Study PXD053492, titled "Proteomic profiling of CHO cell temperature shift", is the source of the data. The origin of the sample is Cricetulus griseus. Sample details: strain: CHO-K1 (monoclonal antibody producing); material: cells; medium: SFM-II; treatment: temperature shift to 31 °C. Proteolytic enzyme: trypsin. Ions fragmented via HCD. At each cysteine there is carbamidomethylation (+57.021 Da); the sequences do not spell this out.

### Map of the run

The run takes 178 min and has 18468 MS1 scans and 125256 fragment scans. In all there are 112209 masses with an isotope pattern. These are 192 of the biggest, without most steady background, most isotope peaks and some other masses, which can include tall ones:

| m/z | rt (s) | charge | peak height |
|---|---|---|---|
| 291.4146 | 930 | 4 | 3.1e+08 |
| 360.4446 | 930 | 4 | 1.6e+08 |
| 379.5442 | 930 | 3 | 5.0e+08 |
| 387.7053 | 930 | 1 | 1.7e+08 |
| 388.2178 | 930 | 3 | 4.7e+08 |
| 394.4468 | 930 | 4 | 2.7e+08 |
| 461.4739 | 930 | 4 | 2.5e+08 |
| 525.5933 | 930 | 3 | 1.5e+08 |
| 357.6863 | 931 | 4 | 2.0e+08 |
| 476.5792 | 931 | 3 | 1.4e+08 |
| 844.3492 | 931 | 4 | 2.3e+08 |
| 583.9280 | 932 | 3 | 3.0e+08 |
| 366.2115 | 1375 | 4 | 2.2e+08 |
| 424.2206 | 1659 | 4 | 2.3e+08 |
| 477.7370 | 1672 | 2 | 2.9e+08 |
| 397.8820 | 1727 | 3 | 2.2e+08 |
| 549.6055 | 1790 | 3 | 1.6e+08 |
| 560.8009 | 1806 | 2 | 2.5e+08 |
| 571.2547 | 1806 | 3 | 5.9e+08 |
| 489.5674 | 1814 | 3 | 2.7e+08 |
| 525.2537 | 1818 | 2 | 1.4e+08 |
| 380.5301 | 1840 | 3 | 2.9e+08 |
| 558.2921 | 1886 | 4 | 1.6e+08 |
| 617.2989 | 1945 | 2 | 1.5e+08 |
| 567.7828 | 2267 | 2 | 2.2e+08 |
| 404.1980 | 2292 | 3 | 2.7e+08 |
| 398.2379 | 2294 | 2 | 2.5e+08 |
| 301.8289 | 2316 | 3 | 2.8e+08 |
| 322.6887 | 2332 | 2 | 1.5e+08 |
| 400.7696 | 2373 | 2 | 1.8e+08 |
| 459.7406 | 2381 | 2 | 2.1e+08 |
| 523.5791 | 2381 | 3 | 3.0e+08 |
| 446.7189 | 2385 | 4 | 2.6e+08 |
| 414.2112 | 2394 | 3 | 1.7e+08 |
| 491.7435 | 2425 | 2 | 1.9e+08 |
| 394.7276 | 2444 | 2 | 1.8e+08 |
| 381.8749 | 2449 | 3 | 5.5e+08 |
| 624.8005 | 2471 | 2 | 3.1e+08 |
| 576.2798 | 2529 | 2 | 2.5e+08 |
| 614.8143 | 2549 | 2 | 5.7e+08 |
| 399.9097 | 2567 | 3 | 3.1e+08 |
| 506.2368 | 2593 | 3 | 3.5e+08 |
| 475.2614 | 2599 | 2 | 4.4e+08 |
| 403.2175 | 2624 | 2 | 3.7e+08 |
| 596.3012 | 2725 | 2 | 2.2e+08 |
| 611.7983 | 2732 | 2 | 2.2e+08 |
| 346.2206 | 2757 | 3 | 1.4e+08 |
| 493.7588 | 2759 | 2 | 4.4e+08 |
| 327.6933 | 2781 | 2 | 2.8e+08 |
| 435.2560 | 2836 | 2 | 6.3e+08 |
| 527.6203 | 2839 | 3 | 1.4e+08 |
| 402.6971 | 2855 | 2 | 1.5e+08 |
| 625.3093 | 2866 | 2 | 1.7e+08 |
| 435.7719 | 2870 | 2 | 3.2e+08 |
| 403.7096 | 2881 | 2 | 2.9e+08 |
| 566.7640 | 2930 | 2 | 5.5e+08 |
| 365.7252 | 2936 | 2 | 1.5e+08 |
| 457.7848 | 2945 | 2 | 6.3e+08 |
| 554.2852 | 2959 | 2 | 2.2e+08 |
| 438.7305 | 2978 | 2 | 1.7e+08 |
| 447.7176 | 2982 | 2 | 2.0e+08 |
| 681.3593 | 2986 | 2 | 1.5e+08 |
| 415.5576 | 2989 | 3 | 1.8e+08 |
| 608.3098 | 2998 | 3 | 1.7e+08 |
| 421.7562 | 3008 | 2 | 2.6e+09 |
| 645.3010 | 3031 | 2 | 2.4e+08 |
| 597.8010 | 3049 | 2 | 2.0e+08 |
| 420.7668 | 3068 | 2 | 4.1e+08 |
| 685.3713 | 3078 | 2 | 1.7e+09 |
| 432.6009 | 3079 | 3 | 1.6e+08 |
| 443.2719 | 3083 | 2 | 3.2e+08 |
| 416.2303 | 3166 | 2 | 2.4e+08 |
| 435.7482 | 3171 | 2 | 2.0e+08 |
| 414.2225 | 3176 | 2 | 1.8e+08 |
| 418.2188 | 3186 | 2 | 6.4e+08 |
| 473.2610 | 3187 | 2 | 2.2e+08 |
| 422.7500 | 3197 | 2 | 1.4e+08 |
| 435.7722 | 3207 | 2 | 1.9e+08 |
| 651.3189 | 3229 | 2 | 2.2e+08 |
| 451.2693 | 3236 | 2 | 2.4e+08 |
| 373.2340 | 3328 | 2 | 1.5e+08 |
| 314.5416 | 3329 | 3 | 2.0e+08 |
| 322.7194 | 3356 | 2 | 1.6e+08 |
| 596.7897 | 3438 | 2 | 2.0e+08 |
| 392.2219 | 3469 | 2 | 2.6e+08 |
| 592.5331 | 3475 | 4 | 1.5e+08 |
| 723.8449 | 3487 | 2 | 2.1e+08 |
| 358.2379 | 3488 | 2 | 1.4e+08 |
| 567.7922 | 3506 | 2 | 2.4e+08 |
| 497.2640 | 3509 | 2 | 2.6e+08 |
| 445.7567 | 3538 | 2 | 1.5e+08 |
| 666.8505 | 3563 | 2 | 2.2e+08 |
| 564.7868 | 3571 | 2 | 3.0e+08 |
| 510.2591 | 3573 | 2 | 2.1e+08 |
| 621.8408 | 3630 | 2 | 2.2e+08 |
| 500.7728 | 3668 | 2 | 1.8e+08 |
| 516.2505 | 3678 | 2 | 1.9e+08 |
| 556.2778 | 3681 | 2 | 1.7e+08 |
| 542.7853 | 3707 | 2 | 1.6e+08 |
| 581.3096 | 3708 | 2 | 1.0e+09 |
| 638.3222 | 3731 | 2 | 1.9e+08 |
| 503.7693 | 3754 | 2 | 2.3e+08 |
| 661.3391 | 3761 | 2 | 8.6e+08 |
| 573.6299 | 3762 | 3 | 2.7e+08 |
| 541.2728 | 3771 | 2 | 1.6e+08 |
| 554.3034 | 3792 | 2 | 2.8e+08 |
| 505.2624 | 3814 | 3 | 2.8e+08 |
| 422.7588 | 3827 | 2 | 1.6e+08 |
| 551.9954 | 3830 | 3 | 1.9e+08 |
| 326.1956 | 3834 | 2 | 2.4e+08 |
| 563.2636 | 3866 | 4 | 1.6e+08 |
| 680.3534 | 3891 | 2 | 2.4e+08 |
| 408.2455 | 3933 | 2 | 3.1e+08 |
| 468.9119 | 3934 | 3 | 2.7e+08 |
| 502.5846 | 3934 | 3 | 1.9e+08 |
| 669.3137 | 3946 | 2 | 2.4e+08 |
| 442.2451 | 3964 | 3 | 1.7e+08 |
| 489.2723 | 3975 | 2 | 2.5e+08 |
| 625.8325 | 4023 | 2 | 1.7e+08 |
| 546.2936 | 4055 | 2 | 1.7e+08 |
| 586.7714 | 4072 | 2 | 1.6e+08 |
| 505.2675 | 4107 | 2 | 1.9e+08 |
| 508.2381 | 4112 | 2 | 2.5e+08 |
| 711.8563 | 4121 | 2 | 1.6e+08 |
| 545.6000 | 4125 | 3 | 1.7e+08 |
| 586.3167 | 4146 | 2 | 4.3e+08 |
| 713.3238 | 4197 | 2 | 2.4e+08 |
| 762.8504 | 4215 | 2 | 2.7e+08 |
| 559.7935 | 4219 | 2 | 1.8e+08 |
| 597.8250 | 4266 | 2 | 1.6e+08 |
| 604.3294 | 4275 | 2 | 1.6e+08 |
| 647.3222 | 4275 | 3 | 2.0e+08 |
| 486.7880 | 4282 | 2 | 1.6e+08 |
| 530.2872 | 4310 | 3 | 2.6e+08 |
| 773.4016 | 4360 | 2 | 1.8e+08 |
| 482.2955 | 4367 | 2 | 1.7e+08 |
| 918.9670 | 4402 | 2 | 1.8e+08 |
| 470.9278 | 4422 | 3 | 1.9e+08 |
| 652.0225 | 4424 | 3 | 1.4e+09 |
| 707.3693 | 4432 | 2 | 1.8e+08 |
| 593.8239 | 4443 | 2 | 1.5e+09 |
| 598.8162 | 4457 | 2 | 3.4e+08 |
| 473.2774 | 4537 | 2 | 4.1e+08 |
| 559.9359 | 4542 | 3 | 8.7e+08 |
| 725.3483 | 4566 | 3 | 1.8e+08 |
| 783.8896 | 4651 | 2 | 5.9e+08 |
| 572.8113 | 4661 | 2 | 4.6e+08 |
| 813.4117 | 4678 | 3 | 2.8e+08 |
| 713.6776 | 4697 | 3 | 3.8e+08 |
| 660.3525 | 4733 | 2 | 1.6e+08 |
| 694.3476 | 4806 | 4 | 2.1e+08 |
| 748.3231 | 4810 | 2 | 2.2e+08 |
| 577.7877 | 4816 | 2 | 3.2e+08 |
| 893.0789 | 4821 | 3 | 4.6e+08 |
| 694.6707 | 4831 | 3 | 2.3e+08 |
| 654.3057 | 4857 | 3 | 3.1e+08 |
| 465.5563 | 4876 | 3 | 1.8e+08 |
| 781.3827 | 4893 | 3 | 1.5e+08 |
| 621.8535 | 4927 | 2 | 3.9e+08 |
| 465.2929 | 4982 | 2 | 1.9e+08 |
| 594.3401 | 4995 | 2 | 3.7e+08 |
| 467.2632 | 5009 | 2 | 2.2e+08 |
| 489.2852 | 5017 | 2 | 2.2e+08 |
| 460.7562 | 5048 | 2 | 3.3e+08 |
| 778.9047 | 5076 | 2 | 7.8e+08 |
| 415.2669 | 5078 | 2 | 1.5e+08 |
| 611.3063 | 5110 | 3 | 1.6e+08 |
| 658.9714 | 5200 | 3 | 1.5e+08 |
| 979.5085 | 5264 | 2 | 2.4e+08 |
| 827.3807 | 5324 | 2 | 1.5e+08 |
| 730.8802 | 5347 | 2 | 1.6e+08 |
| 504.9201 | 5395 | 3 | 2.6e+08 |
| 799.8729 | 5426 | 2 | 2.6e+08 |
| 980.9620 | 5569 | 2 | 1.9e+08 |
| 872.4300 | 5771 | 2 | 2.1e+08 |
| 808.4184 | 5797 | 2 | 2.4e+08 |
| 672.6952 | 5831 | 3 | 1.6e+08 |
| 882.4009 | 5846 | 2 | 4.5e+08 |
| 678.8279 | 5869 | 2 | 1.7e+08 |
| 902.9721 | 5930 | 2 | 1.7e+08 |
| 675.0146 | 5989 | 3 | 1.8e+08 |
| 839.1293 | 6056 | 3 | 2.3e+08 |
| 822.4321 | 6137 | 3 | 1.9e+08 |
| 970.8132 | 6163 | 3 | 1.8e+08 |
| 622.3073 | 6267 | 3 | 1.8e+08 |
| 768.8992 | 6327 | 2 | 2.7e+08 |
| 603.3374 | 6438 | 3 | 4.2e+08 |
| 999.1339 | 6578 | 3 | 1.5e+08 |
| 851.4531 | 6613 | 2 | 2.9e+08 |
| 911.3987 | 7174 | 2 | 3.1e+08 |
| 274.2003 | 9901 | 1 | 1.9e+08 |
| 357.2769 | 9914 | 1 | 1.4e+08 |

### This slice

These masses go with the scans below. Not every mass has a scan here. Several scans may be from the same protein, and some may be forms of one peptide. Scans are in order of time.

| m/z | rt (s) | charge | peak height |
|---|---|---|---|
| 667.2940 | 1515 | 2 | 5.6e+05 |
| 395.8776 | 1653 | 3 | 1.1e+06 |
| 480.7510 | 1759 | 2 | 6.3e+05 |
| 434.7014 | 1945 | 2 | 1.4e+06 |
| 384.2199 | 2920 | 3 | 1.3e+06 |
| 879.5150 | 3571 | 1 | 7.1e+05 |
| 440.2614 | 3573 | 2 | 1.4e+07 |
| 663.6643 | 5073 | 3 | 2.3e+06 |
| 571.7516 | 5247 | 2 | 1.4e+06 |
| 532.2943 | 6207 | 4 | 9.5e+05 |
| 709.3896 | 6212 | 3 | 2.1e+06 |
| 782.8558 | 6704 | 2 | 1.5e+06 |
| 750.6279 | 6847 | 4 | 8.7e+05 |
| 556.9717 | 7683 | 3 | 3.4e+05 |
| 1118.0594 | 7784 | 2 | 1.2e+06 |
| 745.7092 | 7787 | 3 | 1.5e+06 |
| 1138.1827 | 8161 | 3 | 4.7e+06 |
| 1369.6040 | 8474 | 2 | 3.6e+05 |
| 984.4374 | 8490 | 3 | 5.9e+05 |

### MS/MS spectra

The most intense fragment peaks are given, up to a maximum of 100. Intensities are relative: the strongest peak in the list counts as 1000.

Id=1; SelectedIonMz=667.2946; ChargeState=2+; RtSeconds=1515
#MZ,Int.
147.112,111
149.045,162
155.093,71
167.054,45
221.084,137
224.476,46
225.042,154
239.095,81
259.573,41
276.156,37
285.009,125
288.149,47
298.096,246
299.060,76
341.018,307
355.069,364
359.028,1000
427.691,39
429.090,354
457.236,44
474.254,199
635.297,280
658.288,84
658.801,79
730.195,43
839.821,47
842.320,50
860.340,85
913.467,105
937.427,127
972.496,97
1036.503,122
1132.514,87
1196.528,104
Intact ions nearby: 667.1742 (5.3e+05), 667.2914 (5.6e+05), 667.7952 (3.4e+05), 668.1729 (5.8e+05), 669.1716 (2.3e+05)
Fragment assignments: prec-CH4SO^2 635.297, b2 298.096, y4 474.254, y8 937.427, y9 1036.503, y1 147.112, y10 1196.528, y9-CH4SO 972.496, b7 860.340, prec-H2O^2 658.288, b7-H2O 842.320, y2 276.156
Candidate: HCVTM(ox)NTPTEK [secure]
From: Leucine-rich PPR motif-containing protein, mitochondrial (Lrpprc, G3GV47)

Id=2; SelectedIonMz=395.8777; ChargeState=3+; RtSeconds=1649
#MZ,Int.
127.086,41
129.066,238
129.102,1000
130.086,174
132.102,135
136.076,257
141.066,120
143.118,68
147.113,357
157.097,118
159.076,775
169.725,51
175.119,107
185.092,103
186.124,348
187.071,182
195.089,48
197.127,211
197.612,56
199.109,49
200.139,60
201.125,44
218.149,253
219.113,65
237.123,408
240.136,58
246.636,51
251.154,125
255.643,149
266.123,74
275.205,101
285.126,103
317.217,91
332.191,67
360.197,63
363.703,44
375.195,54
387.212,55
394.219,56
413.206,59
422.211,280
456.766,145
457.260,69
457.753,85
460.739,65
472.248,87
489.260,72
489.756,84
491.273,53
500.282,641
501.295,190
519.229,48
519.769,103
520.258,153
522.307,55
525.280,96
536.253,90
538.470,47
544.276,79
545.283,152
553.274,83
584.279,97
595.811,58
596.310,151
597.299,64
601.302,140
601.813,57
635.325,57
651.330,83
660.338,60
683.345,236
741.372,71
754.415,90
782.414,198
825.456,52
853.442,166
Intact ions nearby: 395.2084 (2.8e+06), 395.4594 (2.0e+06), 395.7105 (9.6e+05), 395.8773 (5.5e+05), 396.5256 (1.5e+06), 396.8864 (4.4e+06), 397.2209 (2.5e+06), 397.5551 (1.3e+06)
Fragment assignments: y1-H2O 129.102, a2 159.076, y10^2 500.282, y1 147.113, y2 218.149, b2 187.071, y1-NH3 130.086, b11^2 520.258, y9^2 456.766, b6 584.279, y3 317.217, y2-H2O 200.139, y10-H2O^2 491.273, y2-NH3 201.125
Candidate: DASGRPDAVVAK [secure]
From: Ubiquitin carboxyl-terminal hydrolase (Usp4, A0A8C2LTD4)

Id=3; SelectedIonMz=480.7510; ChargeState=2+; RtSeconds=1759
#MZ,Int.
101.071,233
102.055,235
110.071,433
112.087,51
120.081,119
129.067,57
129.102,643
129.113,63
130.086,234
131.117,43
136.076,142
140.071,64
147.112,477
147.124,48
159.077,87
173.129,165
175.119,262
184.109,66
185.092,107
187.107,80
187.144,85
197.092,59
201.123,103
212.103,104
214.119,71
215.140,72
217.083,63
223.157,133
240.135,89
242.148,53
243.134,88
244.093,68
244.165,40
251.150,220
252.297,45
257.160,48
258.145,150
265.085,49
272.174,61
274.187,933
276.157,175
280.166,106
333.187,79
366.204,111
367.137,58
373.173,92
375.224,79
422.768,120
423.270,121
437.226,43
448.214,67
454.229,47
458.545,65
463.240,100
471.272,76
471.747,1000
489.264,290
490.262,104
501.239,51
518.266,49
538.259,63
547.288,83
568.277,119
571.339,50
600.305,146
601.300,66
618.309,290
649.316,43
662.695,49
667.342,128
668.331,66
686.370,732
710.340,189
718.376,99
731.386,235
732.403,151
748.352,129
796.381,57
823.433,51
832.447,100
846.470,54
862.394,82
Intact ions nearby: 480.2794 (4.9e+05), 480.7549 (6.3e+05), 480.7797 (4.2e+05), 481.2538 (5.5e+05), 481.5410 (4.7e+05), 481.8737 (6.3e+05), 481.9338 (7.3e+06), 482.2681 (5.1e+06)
Fragment assignments: prec-H2O^2 471.747, y1-H2O 129.102, y1 147.112, y4 489.264, y5 618.309, imm. E 102.055, y6 731.386, y1-NH3 130.086, a1 101.071, y2 276.157, y2-H2O 258.145, y5-H2O 600.305, b6-H2O 667.342, b5-H2O 568.277, y6^2 366.204, b2-H2O 212.103, y7 832.447, y3 375.224, b6-NH3 668.331, b7-H2O 796.381, b4-H2O 454.229
Candidate: QTLENVEK [secure]
From: Leucine-rich PPR motif-containing protein, mitochondrial (Lrpprc, G3GV47)

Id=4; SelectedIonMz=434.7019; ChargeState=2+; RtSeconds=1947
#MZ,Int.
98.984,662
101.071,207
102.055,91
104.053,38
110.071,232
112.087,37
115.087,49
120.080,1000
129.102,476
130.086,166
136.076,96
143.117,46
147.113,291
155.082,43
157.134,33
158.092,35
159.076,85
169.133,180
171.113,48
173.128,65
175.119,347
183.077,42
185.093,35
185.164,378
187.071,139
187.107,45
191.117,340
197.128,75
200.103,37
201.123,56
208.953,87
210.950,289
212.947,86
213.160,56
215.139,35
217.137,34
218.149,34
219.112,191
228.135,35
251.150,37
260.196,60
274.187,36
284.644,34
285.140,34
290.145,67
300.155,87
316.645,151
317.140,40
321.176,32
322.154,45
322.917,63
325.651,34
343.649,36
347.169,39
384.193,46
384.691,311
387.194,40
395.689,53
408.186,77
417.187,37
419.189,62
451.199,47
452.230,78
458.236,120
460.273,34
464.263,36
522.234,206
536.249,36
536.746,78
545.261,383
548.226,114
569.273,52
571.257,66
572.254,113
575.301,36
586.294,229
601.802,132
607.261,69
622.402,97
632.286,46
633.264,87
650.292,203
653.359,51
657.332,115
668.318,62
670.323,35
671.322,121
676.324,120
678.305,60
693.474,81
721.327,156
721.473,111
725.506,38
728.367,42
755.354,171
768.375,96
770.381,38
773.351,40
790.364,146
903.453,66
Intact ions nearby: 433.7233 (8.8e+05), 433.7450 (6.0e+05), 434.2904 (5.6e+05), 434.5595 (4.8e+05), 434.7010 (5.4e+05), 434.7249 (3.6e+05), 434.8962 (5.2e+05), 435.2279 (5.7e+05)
Fragment assignments: imm. F 120.080, y1 175.119, a2 191.117, y5-CH4SO 586.294, imm. Q 101.071, y4 522.234, y5 650.292, b2 219.112, y6 721.327, y5-H2O^2 316.645, y4-CH4SO 458.236, y6-CH4SO 657.332, imm. E 102.055, y5-NH3 633.264, y3 451.199, y5-H2O 632.286, y2 322.154, y5-NH3^2 317.140, b3 347.169, imm. M 104.053, imm. R-NH3 112.087, y1-NH3 158.092, y5^2 325.651
Candidate: FAQAEM(ox)R [secure]
From: Leucine-rich PPR motif-containing protein, mitochondrial (Lrpprc, G3GV47)
Probable second peptide in the scan: VIGELNKEEDR/3 at m/z 434.56, with b2 213.160, y2 290.145, y3 419.189, y4 548.226, y5 676.324, y6 790.364, y7 903.453

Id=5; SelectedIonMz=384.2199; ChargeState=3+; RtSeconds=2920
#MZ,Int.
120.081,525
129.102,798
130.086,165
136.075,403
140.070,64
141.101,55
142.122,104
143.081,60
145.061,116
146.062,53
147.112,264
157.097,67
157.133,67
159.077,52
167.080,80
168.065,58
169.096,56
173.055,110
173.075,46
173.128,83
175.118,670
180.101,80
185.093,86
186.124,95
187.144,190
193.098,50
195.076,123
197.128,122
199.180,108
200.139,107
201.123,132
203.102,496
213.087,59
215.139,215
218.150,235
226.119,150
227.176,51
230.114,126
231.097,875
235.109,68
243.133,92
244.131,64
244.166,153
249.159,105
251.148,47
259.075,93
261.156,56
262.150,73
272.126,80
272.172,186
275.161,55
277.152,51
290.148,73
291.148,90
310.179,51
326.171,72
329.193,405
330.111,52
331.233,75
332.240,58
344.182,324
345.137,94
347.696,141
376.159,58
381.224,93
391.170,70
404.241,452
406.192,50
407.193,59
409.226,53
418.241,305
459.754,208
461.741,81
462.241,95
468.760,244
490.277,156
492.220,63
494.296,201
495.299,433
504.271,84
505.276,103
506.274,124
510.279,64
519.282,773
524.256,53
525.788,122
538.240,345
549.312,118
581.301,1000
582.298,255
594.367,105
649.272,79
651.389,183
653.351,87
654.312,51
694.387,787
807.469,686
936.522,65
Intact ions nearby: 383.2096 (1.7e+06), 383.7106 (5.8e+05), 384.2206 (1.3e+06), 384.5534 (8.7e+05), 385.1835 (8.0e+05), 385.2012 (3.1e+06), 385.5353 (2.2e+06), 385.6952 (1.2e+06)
Fragment assignments: y4 581.301, y5 694.387, y8^2 519.282, y6 807.469, y1 175.118, y6^2 404.241, imm. Y 136.075, b3 344.182, y3 418.241, y7^2 468.760, b2 215.139, y7-H2O^2 459.754, a2 187.144, y5^2 347.696, b2-H2O 197.128, y2 290.148, b3-H2O 326.171, y7 936.522, y8-H2O^2 510.279, internal YKD 407.193
Candidate: ITELLYKDR [secure]
From: Leucine-rich PPR motif-containing protein, mitochondrial (Lrpprc, G3GV47)

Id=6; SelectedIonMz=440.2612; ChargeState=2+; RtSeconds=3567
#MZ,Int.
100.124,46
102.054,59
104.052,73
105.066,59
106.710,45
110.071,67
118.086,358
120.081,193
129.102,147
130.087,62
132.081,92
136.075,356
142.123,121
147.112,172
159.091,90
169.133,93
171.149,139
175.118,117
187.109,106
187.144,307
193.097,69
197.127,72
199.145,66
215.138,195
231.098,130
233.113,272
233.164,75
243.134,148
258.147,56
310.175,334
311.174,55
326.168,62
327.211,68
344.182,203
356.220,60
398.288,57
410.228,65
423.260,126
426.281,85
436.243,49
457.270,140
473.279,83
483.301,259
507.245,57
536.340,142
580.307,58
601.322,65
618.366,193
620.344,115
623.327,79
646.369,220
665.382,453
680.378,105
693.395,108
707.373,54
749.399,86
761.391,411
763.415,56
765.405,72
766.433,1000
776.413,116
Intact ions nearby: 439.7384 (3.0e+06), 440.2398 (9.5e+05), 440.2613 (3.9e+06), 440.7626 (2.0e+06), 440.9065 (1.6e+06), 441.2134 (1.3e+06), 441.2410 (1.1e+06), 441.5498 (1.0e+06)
Compared with scan 5, this peptide measures about 271.13 Da lighter. The peaks in common include scan 5's b2 and b3. Shifted by that mass: that scan's y3 to 147.112 (y1 here), y4 to 310.175 (y2 here), y5 to 423.260 (y3 here), y6 to 536.340 (y4 here), y7 to 665.382 (y5 here).
Fragment assignments: y6 766.433, y5 665.382, imm. Y 136.075, y2 310.175, a2 187.144, b3 344.182, b2 215.138, y1 147.112, internal EL 243.134, y1-H2O 129.102, y4 536.340, b4 457.270, internal TE 231.098, y3 423.260, y6-NH3 749.399, b2-H2O 197.127, y1-NH3 130.087, b3-H2O 326.168, internal ELL 356.220, imm. E 102.054
Candidate: ITELLYK [secure]
From: Leucine-rich PPR motif-containing protein, mitochondrial (Lrpprc, G3GV47)
Probable second peptide in the scan: RGIVGYDV/2 at m/z 439.74, with y1 118.086, y2 233.113, b3 327.211, b4 426.281, b5 483.301, b6 646.369, b7 761.391

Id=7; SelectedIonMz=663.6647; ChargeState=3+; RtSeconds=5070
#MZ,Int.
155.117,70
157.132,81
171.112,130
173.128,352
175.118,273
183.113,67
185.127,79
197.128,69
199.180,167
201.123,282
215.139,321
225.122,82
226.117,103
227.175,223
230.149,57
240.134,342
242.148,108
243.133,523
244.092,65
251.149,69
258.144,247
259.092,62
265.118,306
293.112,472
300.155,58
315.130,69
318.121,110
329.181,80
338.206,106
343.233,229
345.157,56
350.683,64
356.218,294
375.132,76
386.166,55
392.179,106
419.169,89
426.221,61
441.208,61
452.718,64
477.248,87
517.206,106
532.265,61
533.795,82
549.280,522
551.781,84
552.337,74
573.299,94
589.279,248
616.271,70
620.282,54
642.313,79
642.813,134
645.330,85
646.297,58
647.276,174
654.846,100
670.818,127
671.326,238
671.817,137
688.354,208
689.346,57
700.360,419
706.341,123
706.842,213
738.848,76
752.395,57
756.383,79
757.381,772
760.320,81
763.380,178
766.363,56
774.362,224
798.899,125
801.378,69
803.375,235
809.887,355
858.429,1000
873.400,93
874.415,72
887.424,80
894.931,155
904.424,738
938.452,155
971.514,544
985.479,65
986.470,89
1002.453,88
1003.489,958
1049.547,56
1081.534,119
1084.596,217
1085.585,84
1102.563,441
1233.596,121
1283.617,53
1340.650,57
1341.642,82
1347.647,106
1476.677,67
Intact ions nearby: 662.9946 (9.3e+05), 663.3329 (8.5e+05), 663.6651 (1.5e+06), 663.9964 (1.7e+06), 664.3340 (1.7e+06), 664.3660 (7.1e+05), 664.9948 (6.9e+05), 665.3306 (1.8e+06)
Fragment assignments: y8 1003.489, y7 904.424, y9 1102.563, y14^2 809.887, a2 173.128, b3-H2O 240.134, b2 201.123, y1 175.118, y4 589.279, b3 258.144, y5-NH3 671.326, y6 803.375, y13^2 774.362, y5 688.354, y17^2 938.452, y16^2 894.931, y10 1233.596, internal GIA 242.148, y11 1347.647, y8-NH3 986.470, b11 1085.585, y9^2 551.781, b9 887.424, internal SGIA 329.181, b8 756.383, internal ENM 375.132, y12^2 738.848, y14-NH3^2 801.378, internal AEN 315.130, y12 1476.677, b2-H2O 183.113, y8-H2O 985.479, y7^2 452.718, y3 426.221, a3 230.149, internal NMV 345.157, internal AAEN 386.166, b13-H2O 1283.617
Candidate: LSGIAAENMVVTDVYNHR [secure]
From: Ubiquitin carboxyl-terminal hydrolase (Usp4, A0A8C2LTD4)
Probable second peptide in the scan: ELLLTGPGLEER/2 at m/z 663.86, with b2 243.133, b3 356.218, y6 700.360, y7 757.381, y8 858.429, y9 971.514, y10 1084.596

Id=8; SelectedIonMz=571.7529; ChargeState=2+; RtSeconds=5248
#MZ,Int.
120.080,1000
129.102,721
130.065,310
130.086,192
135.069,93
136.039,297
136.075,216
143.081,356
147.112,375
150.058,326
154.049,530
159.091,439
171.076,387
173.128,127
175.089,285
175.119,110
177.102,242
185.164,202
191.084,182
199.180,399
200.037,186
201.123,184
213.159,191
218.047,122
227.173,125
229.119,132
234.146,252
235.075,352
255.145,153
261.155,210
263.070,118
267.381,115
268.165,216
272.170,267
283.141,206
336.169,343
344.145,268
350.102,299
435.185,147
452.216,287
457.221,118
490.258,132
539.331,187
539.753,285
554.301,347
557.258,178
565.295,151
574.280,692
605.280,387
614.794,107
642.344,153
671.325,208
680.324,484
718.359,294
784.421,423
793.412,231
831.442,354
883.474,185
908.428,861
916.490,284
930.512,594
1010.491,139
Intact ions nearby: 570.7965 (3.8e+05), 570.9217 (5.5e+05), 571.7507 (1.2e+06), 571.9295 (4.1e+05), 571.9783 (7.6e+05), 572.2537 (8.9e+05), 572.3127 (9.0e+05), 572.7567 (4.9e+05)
Fragment assignments: y7 908.428, y1-H2O 129.102, y5 680.324, imm. W 159.091, b2-CH4SO 171.076, y1 147.112, b2 235.075, b3 350.102, y3 452.216, prec-CH4SO^2 539.753, internal DID 344.145, y2 234.146, y6 793.412, y1-NH3 130.086, y4 565.295, y3-NH3 435.185
Candidate: SM(ox)DIDLW(diox)SK [probable]
From: Leucine-rich PPR motif-containing protein, mitochondrial (Lrpprc, G3GV47)

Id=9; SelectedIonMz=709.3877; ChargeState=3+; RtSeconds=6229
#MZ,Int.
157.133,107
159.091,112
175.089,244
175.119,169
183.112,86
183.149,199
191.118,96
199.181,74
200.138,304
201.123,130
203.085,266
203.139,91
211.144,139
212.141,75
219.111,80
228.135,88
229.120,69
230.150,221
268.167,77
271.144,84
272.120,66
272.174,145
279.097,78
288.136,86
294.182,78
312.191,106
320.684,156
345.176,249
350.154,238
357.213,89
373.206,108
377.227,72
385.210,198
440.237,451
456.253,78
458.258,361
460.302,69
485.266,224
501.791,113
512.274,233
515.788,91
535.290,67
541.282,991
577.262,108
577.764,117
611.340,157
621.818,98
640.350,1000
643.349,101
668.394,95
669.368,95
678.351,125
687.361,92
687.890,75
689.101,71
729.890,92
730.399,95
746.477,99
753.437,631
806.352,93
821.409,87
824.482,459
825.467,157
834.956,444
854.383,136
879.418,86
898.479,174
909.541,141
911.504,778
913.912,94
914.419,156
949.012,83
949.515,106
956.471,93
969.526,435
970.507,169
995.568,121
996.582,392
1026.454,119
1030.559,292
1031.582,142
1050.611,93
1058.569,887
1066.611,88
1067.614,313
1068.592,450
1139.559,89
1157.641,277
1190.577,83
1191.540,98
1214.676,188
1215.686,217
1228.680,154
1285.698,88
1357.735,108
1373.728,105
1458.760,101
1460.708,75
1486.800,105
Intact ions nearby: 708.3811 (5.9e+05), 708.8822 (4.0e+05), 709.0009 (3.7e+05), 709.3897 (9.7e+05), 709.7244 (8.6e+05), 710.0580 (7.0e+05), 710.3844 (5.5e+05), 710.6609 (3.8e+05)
Fragment assignments: y6 640.350, y5 541.282, y10 1058.569, y9 911.504, y7 753.437, y8 824.482, y4 440.237, b10 1068.592, y16^2 834.956, b9 969.526, b4 458.258, y11 1157.641, b3 345.176, internal PITEA 512.274, b9^2 485.266, b2 230.150, internal LP-CO 183.149, b8 898.479, y1 175.119, internal PITEAV 611.340, y6^2 320.684, y12 1228.680, internal LP 211.144, internal VT 201.123, b13-H2O^2 678.351, y13 1357.735, internal PIT 312.191, y18^2 isotope 949.515, b13 1373.728, b14 1486.800, b12-NH3^2 643.349, y14 1458.760, b6 668.394, b13^2 687.361, y14^2 729.890, internal KDL 357.213, internal VT-H2O 183.112, y5^2 271.144, y18^2 949.012, y9^2 456.253, internal PIT-H2O 294.182, b2-H2O 212.141, y7^2 377.227, internal DL 229.120
Candidate: TKDLPITEAVFSALVTGHAR [secure]
From: Leucine-rich PPR motif-containing protein, mitochondrial (Lrpprc, G3GV47)

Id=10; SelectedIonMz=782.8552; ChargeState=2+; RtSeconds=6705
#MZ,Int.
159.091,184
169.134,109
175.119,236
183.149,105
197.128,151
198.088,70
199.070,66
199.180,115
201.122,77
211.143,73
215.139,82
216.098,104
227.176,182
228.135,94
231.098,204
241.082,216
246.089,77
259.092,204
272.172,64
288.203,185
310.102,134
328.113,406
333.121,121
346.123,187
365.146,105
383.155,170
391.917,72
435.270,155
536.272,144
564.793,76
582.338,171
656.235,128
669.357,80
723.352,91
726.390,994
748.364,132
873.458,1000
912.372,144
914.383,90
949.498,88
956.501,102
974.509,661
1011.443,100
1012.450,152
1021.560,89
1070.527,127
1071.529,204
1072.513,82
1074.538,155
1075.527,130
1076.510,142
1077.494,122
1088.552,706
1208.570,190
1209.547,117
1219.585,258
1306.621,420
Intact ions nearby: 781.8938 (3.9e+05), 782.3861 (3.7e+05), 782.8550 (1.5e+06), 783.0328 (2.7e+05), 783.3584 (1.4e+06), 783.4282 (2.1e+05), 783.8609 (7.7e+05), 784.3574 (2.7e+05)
Fragment assignments: y7 873.458, y6 726.390, y9 1088.552, y8 974.509, y11 1306.621, b3-H2O 328.113, y10 1219.585, y1 175.119, b2-H2O 241.082, b2 259.092, a2 231.098, y9-NH3 1071.529, b3 346.123, y2 288.203, y4 582.338, y3 435.270, internal SMN 333.121, internal NT 216.098, y8-H2O 956.501, internal MN 246.089, internal NT-H2O 198.088
Candidate: EESMNTFGSFFLR [secure]
From: Leucine-rich PPR motif-containing protein, mitochondrial (Lrpprc, G3GV47)

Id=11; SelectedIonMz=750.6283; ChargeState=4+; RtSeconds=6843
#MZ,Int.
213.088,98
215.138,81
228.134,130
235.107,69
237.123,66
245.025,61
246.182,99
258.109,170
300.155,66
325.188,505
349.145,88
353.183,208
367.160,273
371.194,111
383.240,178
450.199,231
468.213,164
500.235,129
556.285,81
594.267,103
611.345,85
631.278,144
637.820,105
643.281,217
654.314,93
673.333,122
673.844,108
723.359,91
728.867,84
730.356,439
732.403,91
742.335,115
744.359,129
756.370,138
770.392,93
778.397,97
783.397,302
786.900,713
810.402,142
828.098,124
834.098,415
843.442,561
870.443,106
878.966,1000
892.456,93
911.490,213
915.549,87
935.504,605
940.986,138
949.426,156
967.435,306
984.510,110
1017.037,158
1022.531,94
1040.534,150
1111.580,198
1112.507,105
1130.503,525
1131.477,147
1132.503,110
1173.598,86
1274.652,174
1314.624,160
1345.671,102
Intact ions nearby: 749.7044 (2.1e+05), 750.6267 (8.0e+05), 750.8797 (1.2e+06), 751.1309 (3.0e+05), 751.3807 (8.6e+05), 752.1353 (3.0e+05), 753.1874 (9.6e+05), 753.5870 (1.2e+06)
Fragment assignments: y16^2 878.966, y14^2 786.900, y17^2 935.504, y15^2 843.442, b11 1130.503, y13^2 730.356, y23^3 834.098, b10 967.435, y7 783.397, internal PGPD 367.160, y8 911.490, b4-H2O 353.183, y10 1111.580, y3 383.240, y11 1274.652, b3 258.109, b13 1314.624, y18^2 1017.037, b10-H2O 949.426, y9 1040.534, internal LN 228.134, b5 500.235, y12^2 673.333, b4 371.194, y16-NH3^2 870.443, b11-H2O 1112.507, y11^2 637.820, y12 1345.671, y2 246.182, internal PD 213.088, y14-NH3^2 778.397, y9-H2O 1022.531, b7 654.314, y21^2 1173.598, y5 611.345, y10^2 556.285, internal AY 235.107, internal GIE 300.155
Candidate: EAGIEPGPDTYLALLNAYAEKGDIDHVK [secure]
From: Leucine-rich PPR motif-containing protein, mitochondrial (Lrpprc, G3GV47)

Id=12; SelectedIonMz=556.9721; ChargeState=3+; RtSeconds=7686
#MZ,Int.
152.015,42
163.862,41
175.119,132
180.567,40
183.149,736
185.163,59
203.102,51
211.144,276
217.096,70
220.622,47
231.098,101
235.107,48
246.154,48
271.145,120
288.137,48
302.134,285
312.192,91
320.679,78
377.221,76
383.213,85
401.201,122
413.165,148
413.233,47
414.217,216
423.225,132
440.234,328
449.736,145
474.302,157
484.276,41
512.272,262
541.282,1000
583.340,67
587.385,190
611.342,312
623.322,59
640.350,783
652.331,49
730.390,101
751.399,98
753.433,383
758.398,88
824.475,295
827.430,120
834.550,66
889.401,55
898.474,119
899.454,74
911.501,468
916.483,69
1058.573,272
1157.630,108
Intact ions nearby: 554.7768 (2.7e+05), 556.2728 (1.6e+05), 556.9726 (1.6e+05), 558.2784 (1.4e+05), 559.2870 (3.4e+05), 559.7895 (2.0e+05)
Against scan 9, this peptide measures about 457.25 Da lighter. Shared peaks include that scan's y6, y6^2, y7, y7^2, y8, y9, y10 and y11. Shifted by that mass: scan 9's b6 to 211.144 (b2 here), b9 to 512.272 (b5 here), b10 to 611.342 (b6 here), b13 to 916.483 (b9 here).
Fragment assignments: y5 541.282, y6 640.350, a2 183.149, y9 911.501, y7 753.433, y4 440.234, b6 611.342, y8 824.475, internal TEA 302.134, b2 211.144, y10 1058.573, b5 512.272, y1 175.119, b4-H2O 423.225, internal TEAV 401.201, y5^2 271.145, b8-H2O 827.430, b9-H2O 898.474, y11 1157.630, internal TE 231.098, b3 312.192, b7 758.398, y3 383.213, y6^2 320.679, y7^2 377.221, internal FS-H2O 217.096, b9 916.483, a6 583.340, y6-NH3 623.322, internal TE-CO 203.102, internal FS 235.107, y2 246.154, y4^2 220.622, a5 484.276
Candidate: PITEAVFSALVTGHAR [secure]
From: Leucine-rich PPR motif-containing protein, mitochondrial (Lrpprc, G3GV47)

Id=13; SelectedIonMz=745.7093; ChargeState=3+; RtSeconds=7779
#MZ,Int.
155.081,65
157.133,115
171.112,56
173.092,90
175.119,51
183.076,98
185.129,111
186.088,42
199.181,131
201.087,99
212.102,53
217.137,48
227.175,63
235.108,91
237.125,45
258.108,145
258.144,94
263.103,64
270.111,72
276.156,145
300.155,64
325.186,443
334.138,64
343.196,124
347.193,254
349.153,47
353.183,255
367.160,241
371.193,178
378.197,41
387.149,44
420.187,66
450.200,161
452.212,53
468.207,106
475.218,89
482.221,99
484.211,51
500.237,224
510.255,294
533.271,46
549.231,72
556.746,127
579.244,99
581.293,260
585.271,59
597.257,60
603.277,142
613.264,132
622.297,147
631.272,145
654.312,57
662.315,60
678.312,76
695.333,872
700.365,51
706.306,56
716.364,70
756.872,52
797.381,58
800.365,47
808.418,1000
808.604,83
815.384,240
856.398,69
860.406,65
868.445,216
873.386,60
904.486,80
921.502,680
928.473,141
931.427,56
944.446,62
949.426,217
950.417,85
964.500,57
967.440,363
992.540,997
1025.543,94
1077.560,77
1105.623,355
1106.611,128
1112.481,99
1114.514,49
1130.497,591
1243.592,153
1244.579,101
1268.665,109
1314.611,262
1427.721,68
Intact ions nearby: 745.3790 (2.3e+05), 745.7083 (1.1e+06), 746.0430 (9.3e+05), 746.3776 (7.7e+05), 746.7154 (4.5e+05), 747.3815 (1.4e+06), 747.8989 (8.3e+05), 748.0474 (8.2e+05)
Relative to scan 11, the neutral mass is about 764.38 Da lighter. The peaks in common include that scan's b3, b4, b5, b7, b10, b11 and b13. Moved by the same mass: scan 11's y9 to 276.156 (y2 here), y10 to 347.193 (y3 here), y12 to 581.293 (y5 here).
Fragment assignments: y7 808.418, y9 992.540, y6 695.333, y8 921.502, b11 1130.497, b10 967.440, y10 1105.623, y4 510.255, b13 1314.611, y5 581.293, b4-H2O 353.183, y3 347.193, internal PGPD 367.160, b5 500.237, b10-H2O 949.426, y16^2 868.445, b4 371.193, b12 1243.592, b3 258.108, internal PGPDTY 631.272, y2 276.156, internal LL-CO 199.181, a4 343.196, internal LA-CO 157.133, internal LA 185.129, internal PGPDT 468.207, b5-H2O 482.221, b2 201.087, b11-H2O 1112.481, b2-H2O 183.076, y2-H2O 258.144, internal AY 235.108, a2 173.092, y8-NH3 904.486, y6-NH3 678.312, internal GPD 270.111, b14 1427.721, internal NAYA 420.187, internal PG 155.081, internal GIE 300.155, internal LL 227.175, b7 654.312, internal GI 171.112, internal NAY 349.153, internal NA 186.088
Candidate: EAGIEPGPDTYLALLNAYAEK [secure]
From: Leucine-rich PPR motif-containing protein, mitochondrial (Lrpprc, G3GV47)

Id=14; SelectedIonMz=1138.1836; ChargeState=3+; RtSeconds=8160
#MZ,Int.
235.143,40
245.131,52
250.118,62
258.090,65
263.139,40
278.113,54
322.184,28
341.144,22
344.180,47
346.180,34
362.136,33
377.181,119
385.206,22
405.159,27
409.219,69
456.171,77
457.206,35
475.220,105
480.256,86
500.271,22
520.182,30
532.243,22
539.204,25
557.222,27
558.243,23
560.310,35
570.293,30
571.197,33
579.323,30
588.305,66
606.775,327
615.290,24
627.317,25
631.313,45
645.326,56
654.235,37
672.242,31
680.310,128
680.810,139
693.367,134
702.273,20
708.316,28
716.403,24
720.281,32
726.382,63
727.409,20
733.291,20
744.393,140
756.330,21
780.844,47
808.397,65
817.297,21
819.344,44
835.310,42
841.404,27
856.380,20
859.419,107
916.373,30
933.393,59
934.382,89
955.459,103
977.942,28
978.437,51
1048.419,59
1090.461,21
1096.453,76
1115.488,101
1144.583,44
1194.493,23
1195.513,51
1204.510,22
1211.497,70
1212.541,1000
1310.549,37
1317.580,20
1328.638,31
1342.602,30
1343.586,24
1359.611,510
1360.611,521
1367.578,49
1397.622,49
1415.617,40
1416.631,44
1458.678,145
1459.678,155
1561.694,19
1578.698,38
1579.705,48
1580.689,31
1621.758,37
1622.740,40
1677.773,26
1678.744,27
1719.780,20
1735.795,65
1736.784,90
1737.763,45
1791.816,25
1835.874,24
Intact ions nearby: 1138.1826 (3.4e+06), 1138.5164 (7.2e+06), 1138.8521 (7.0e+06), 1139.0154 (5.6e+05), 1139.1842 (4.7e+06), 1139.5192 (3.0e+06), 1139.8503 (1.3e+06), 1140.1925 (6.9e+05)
Fragment assignments: y10 1212.541, y11 isotope 1360.611, y11 1359.611, y10^2 606.775, y12 isotope 1459.678, y12 1458.678, b7 744.393, y11^2 isotope 680.810, y6 693.367, y11^2 680.310, internal YVN 377.181, b8 859.419, b4 475.220, y8 955.459, y9 1115.488, y14 isotope 1736.784, y4 480.256, internal DPDQ 456.171, y3 409.219, b5 588.305, y14 1735.795, y7 808.397, internal PC 258.090, b7-H2O 726.382, internal NY-CO 250.118, b6 645.326, internal NY 278.113, b2 245.131, y10-NH3 1195.513, b13-H2O 1397.622, b14 isotope 1579.705, internal TEL 344.180, b13 isotope 1416.631, internal YV 263.139, internal YV-CO 235.143, b13 1415.617, b14 1578.698, y13 1621.758, a5 560.310, b4-H2O 457.206, b3 346.180, internal MTE 362.136, internal PDQDTY 720.281, b5-H2O 570.293, y5 579.323, internal PCFD 520.182, y2 322.184, b8-H2O 841.404, internal FPC 405.159, internal PDQDT 557.222, b15 1677.773, b16 1791.816, b6-H2O 627.317, a7 716.403, y9^2 558.243, internal LGVD 385.206, internal PDQ 341.144, internal PCFDNV 733.291
Candidate: IMTELGVDPDQDTYVNYVFPCFDNVASFR [secure]
From: Leucine-rich PPR motif-containing protein, mitochondrial (Lrpprc, G3GV47)

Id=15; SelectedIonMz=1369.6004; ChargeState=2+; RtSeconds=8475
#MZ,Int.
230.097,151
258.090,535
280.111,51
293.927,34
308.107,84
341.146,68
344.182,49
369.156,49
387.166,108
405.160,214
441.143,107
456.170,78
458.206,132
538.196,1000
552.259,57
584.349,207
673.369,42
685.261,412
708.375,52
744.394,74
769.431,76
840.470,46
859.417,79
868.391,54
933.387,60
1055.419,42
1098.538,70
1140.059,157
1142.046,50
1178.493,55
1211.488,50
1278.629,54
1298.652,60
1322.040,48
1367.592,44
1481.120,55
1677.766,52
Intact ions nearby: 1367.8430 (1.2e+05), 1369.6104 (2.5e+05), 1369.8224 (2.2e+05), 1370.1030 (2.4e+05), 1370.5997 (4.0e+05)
Relative to scan 14, the neutral mass is about 674.34 Da lighter. The peaks in common include scan 14's b7, b8 and b15. Moved by the same mass: scan 14's y9 to 441.143 (y3 here), y10 to 538.196 (y4 here), y11 to 685.261 (y5 here).
Fragment assignments: y4 538.196, y5 685.261, internal FPC 405.160, y3 441.143, b8 859.417, internal DPDQ 456.170, b7 744.394, internal PDQ 341.146, b15 1677.766, internal TEL 344.182
Candidate: IMTELGVDPDQDTYVNYVFPCFD [probable]
From: Leucine-rich PPR motif-containing protein, mitochondrial (Lrpprc, G3GV47)

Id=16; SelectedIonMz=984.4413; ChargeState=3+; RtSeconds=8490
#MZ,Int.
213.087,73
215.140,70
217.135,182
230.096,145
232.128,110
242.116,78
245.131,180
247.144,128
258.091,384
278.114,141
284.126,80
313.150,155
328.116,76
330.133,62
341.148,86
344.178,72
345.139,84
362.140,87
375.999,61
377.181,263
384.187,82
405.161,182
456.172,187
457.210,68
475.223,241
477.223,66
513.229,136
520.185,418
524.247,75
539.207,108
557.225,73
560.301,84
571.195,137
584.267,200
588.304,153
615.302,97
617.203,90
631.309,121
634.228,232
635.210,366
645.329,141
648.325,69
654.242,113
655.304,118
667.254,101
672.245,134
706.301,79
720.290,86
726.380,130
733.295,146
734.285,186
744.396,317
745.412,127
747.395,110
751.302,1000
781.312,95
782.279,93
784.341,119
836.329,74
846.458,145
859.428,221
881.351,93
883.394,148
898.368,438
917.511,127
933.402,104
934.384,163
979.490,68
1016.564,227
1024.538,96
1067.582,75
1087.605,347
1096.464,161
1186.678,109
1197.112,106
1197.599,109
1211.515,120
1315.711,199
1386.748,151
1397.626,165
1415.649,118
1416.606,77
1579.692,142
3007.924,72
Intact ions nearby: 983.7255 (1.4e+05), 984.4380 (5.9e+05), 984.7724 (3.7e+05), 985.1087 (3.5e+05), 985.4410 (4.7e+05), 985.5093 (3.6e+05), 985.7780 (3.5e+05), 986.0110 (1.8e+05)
Compared with scan 15, the neutral mass is about 213.12 Da heavier. The peaks in common include that scan's b7 and b8. Moved by the same mass: that scan's y4 to 751.302 (y6 here), y5 to 898.368 (y7 here).
Fragment assignments: y6 751.302, y7 898.368, internal PCFD 520.185, b7 744.396, internal YVN 377.181, b4 475.223, internal PCFDN 634.228, b8 859.428, internal DPDQ 456.172, y6-NH3 734.285, a2 217.135, internal FPC 405.161, b2 245.131, b13-H2O 1397.626, b5 588.304, y6-H2O 733.295, b6 645.329, b7-H2O 726.380, b13 1415.649, y2 232.128, y7-NH3 881.351, internal MTE 362.140, internal QDT 345.139, internal DPD 328.116, internal NYVF 524.247, internal TEL 344.178, b4-H2O 457.210, y3-NH3 330.133
Candidate: IMTELGVDPDQDTYVNYVFPCFDNV [probable]
From: Leucine-rich PPR motif-containing protein, mitochondrial (Lrpprc, G3GV47)

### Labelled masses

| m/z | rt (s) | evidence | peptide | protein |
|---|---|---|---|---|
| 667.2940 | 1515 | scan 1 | HCVTM(ox)NTPTEK | Lrpprc |
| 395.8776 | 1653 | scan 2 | DASGRPDAVVAK | Usp4 |
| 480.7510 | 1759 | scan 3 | QTLENVEK | Lrpprc |
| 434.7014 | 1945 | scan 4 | FAQAEM(ox)R | Lrpprc |
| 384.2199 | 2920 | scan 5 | ITELLYKDR | Lrpprc |
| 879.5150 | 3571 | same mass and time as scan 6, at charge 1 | ITELLYK | Lrpprc |
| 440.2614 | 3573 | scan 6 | ITELLYK | Lrpprc |
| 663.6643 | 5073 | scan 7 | LSGIAAENMVVTDVYNHR | Usp4 |
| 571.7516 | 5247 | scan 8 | SM(ox)DIDLW(diox)SK | Lrpprc |
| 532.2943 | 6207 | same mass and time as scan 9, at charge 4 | TKDLPITEAVFSALVTGHAR | Lrpprc |
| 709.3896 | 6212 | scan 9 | TKDLPITEAVFSALVTGHAR | Lrpprc |
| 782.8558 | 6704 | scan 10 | EESMNTFGSFFLR | Lrpprc |
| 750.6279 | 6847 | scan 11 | EAGIEPGPDTYLALLNAYAEKGDIDHVK | Lrpprc |
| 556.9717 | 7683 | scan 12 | PITEAVFSALVTGHAR | Lrpprc |
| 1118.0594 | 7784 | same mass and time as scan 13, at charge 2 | EAGIEPGPDTYLALLNAYAEK | Lrpprc |
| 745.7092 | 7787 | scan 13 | EAGIEPGPDTYLALLNAYAEK | Lrpprc |
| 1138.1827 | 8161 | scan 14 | IMTELGVDPDQDTYVNYVFPCFDNVASFR | Lrpprc |
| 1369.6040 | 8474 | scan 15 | IMTELGVDPDQDTYVNYVFPCFD | Lrpprc |
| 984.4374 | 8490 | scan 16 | IMTELGVDPDQDTYVNYVFPCFDNV | Lrpprc |

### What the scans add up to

- Scans 1, 3, 4, 5, 6, 8, 9, 10, 11, 12, 13, 14, 15 and 16: 14 peptides of Leucine-rich PPR motif-containing protein, mitochondrial (Lrpprc, G3GV47). These scans cover residues 224-243, 259-294, 365-388, 463-491, 506-512 and 550-567 of its 1392 residues.
- Scans 2 and 7: 2 peptides of Ubiquitin carboxyl-terminal hydrolase (Usp4, A0A8C2LTD4). These scans cover residues 422-433 and 525-542 of its 963 residues.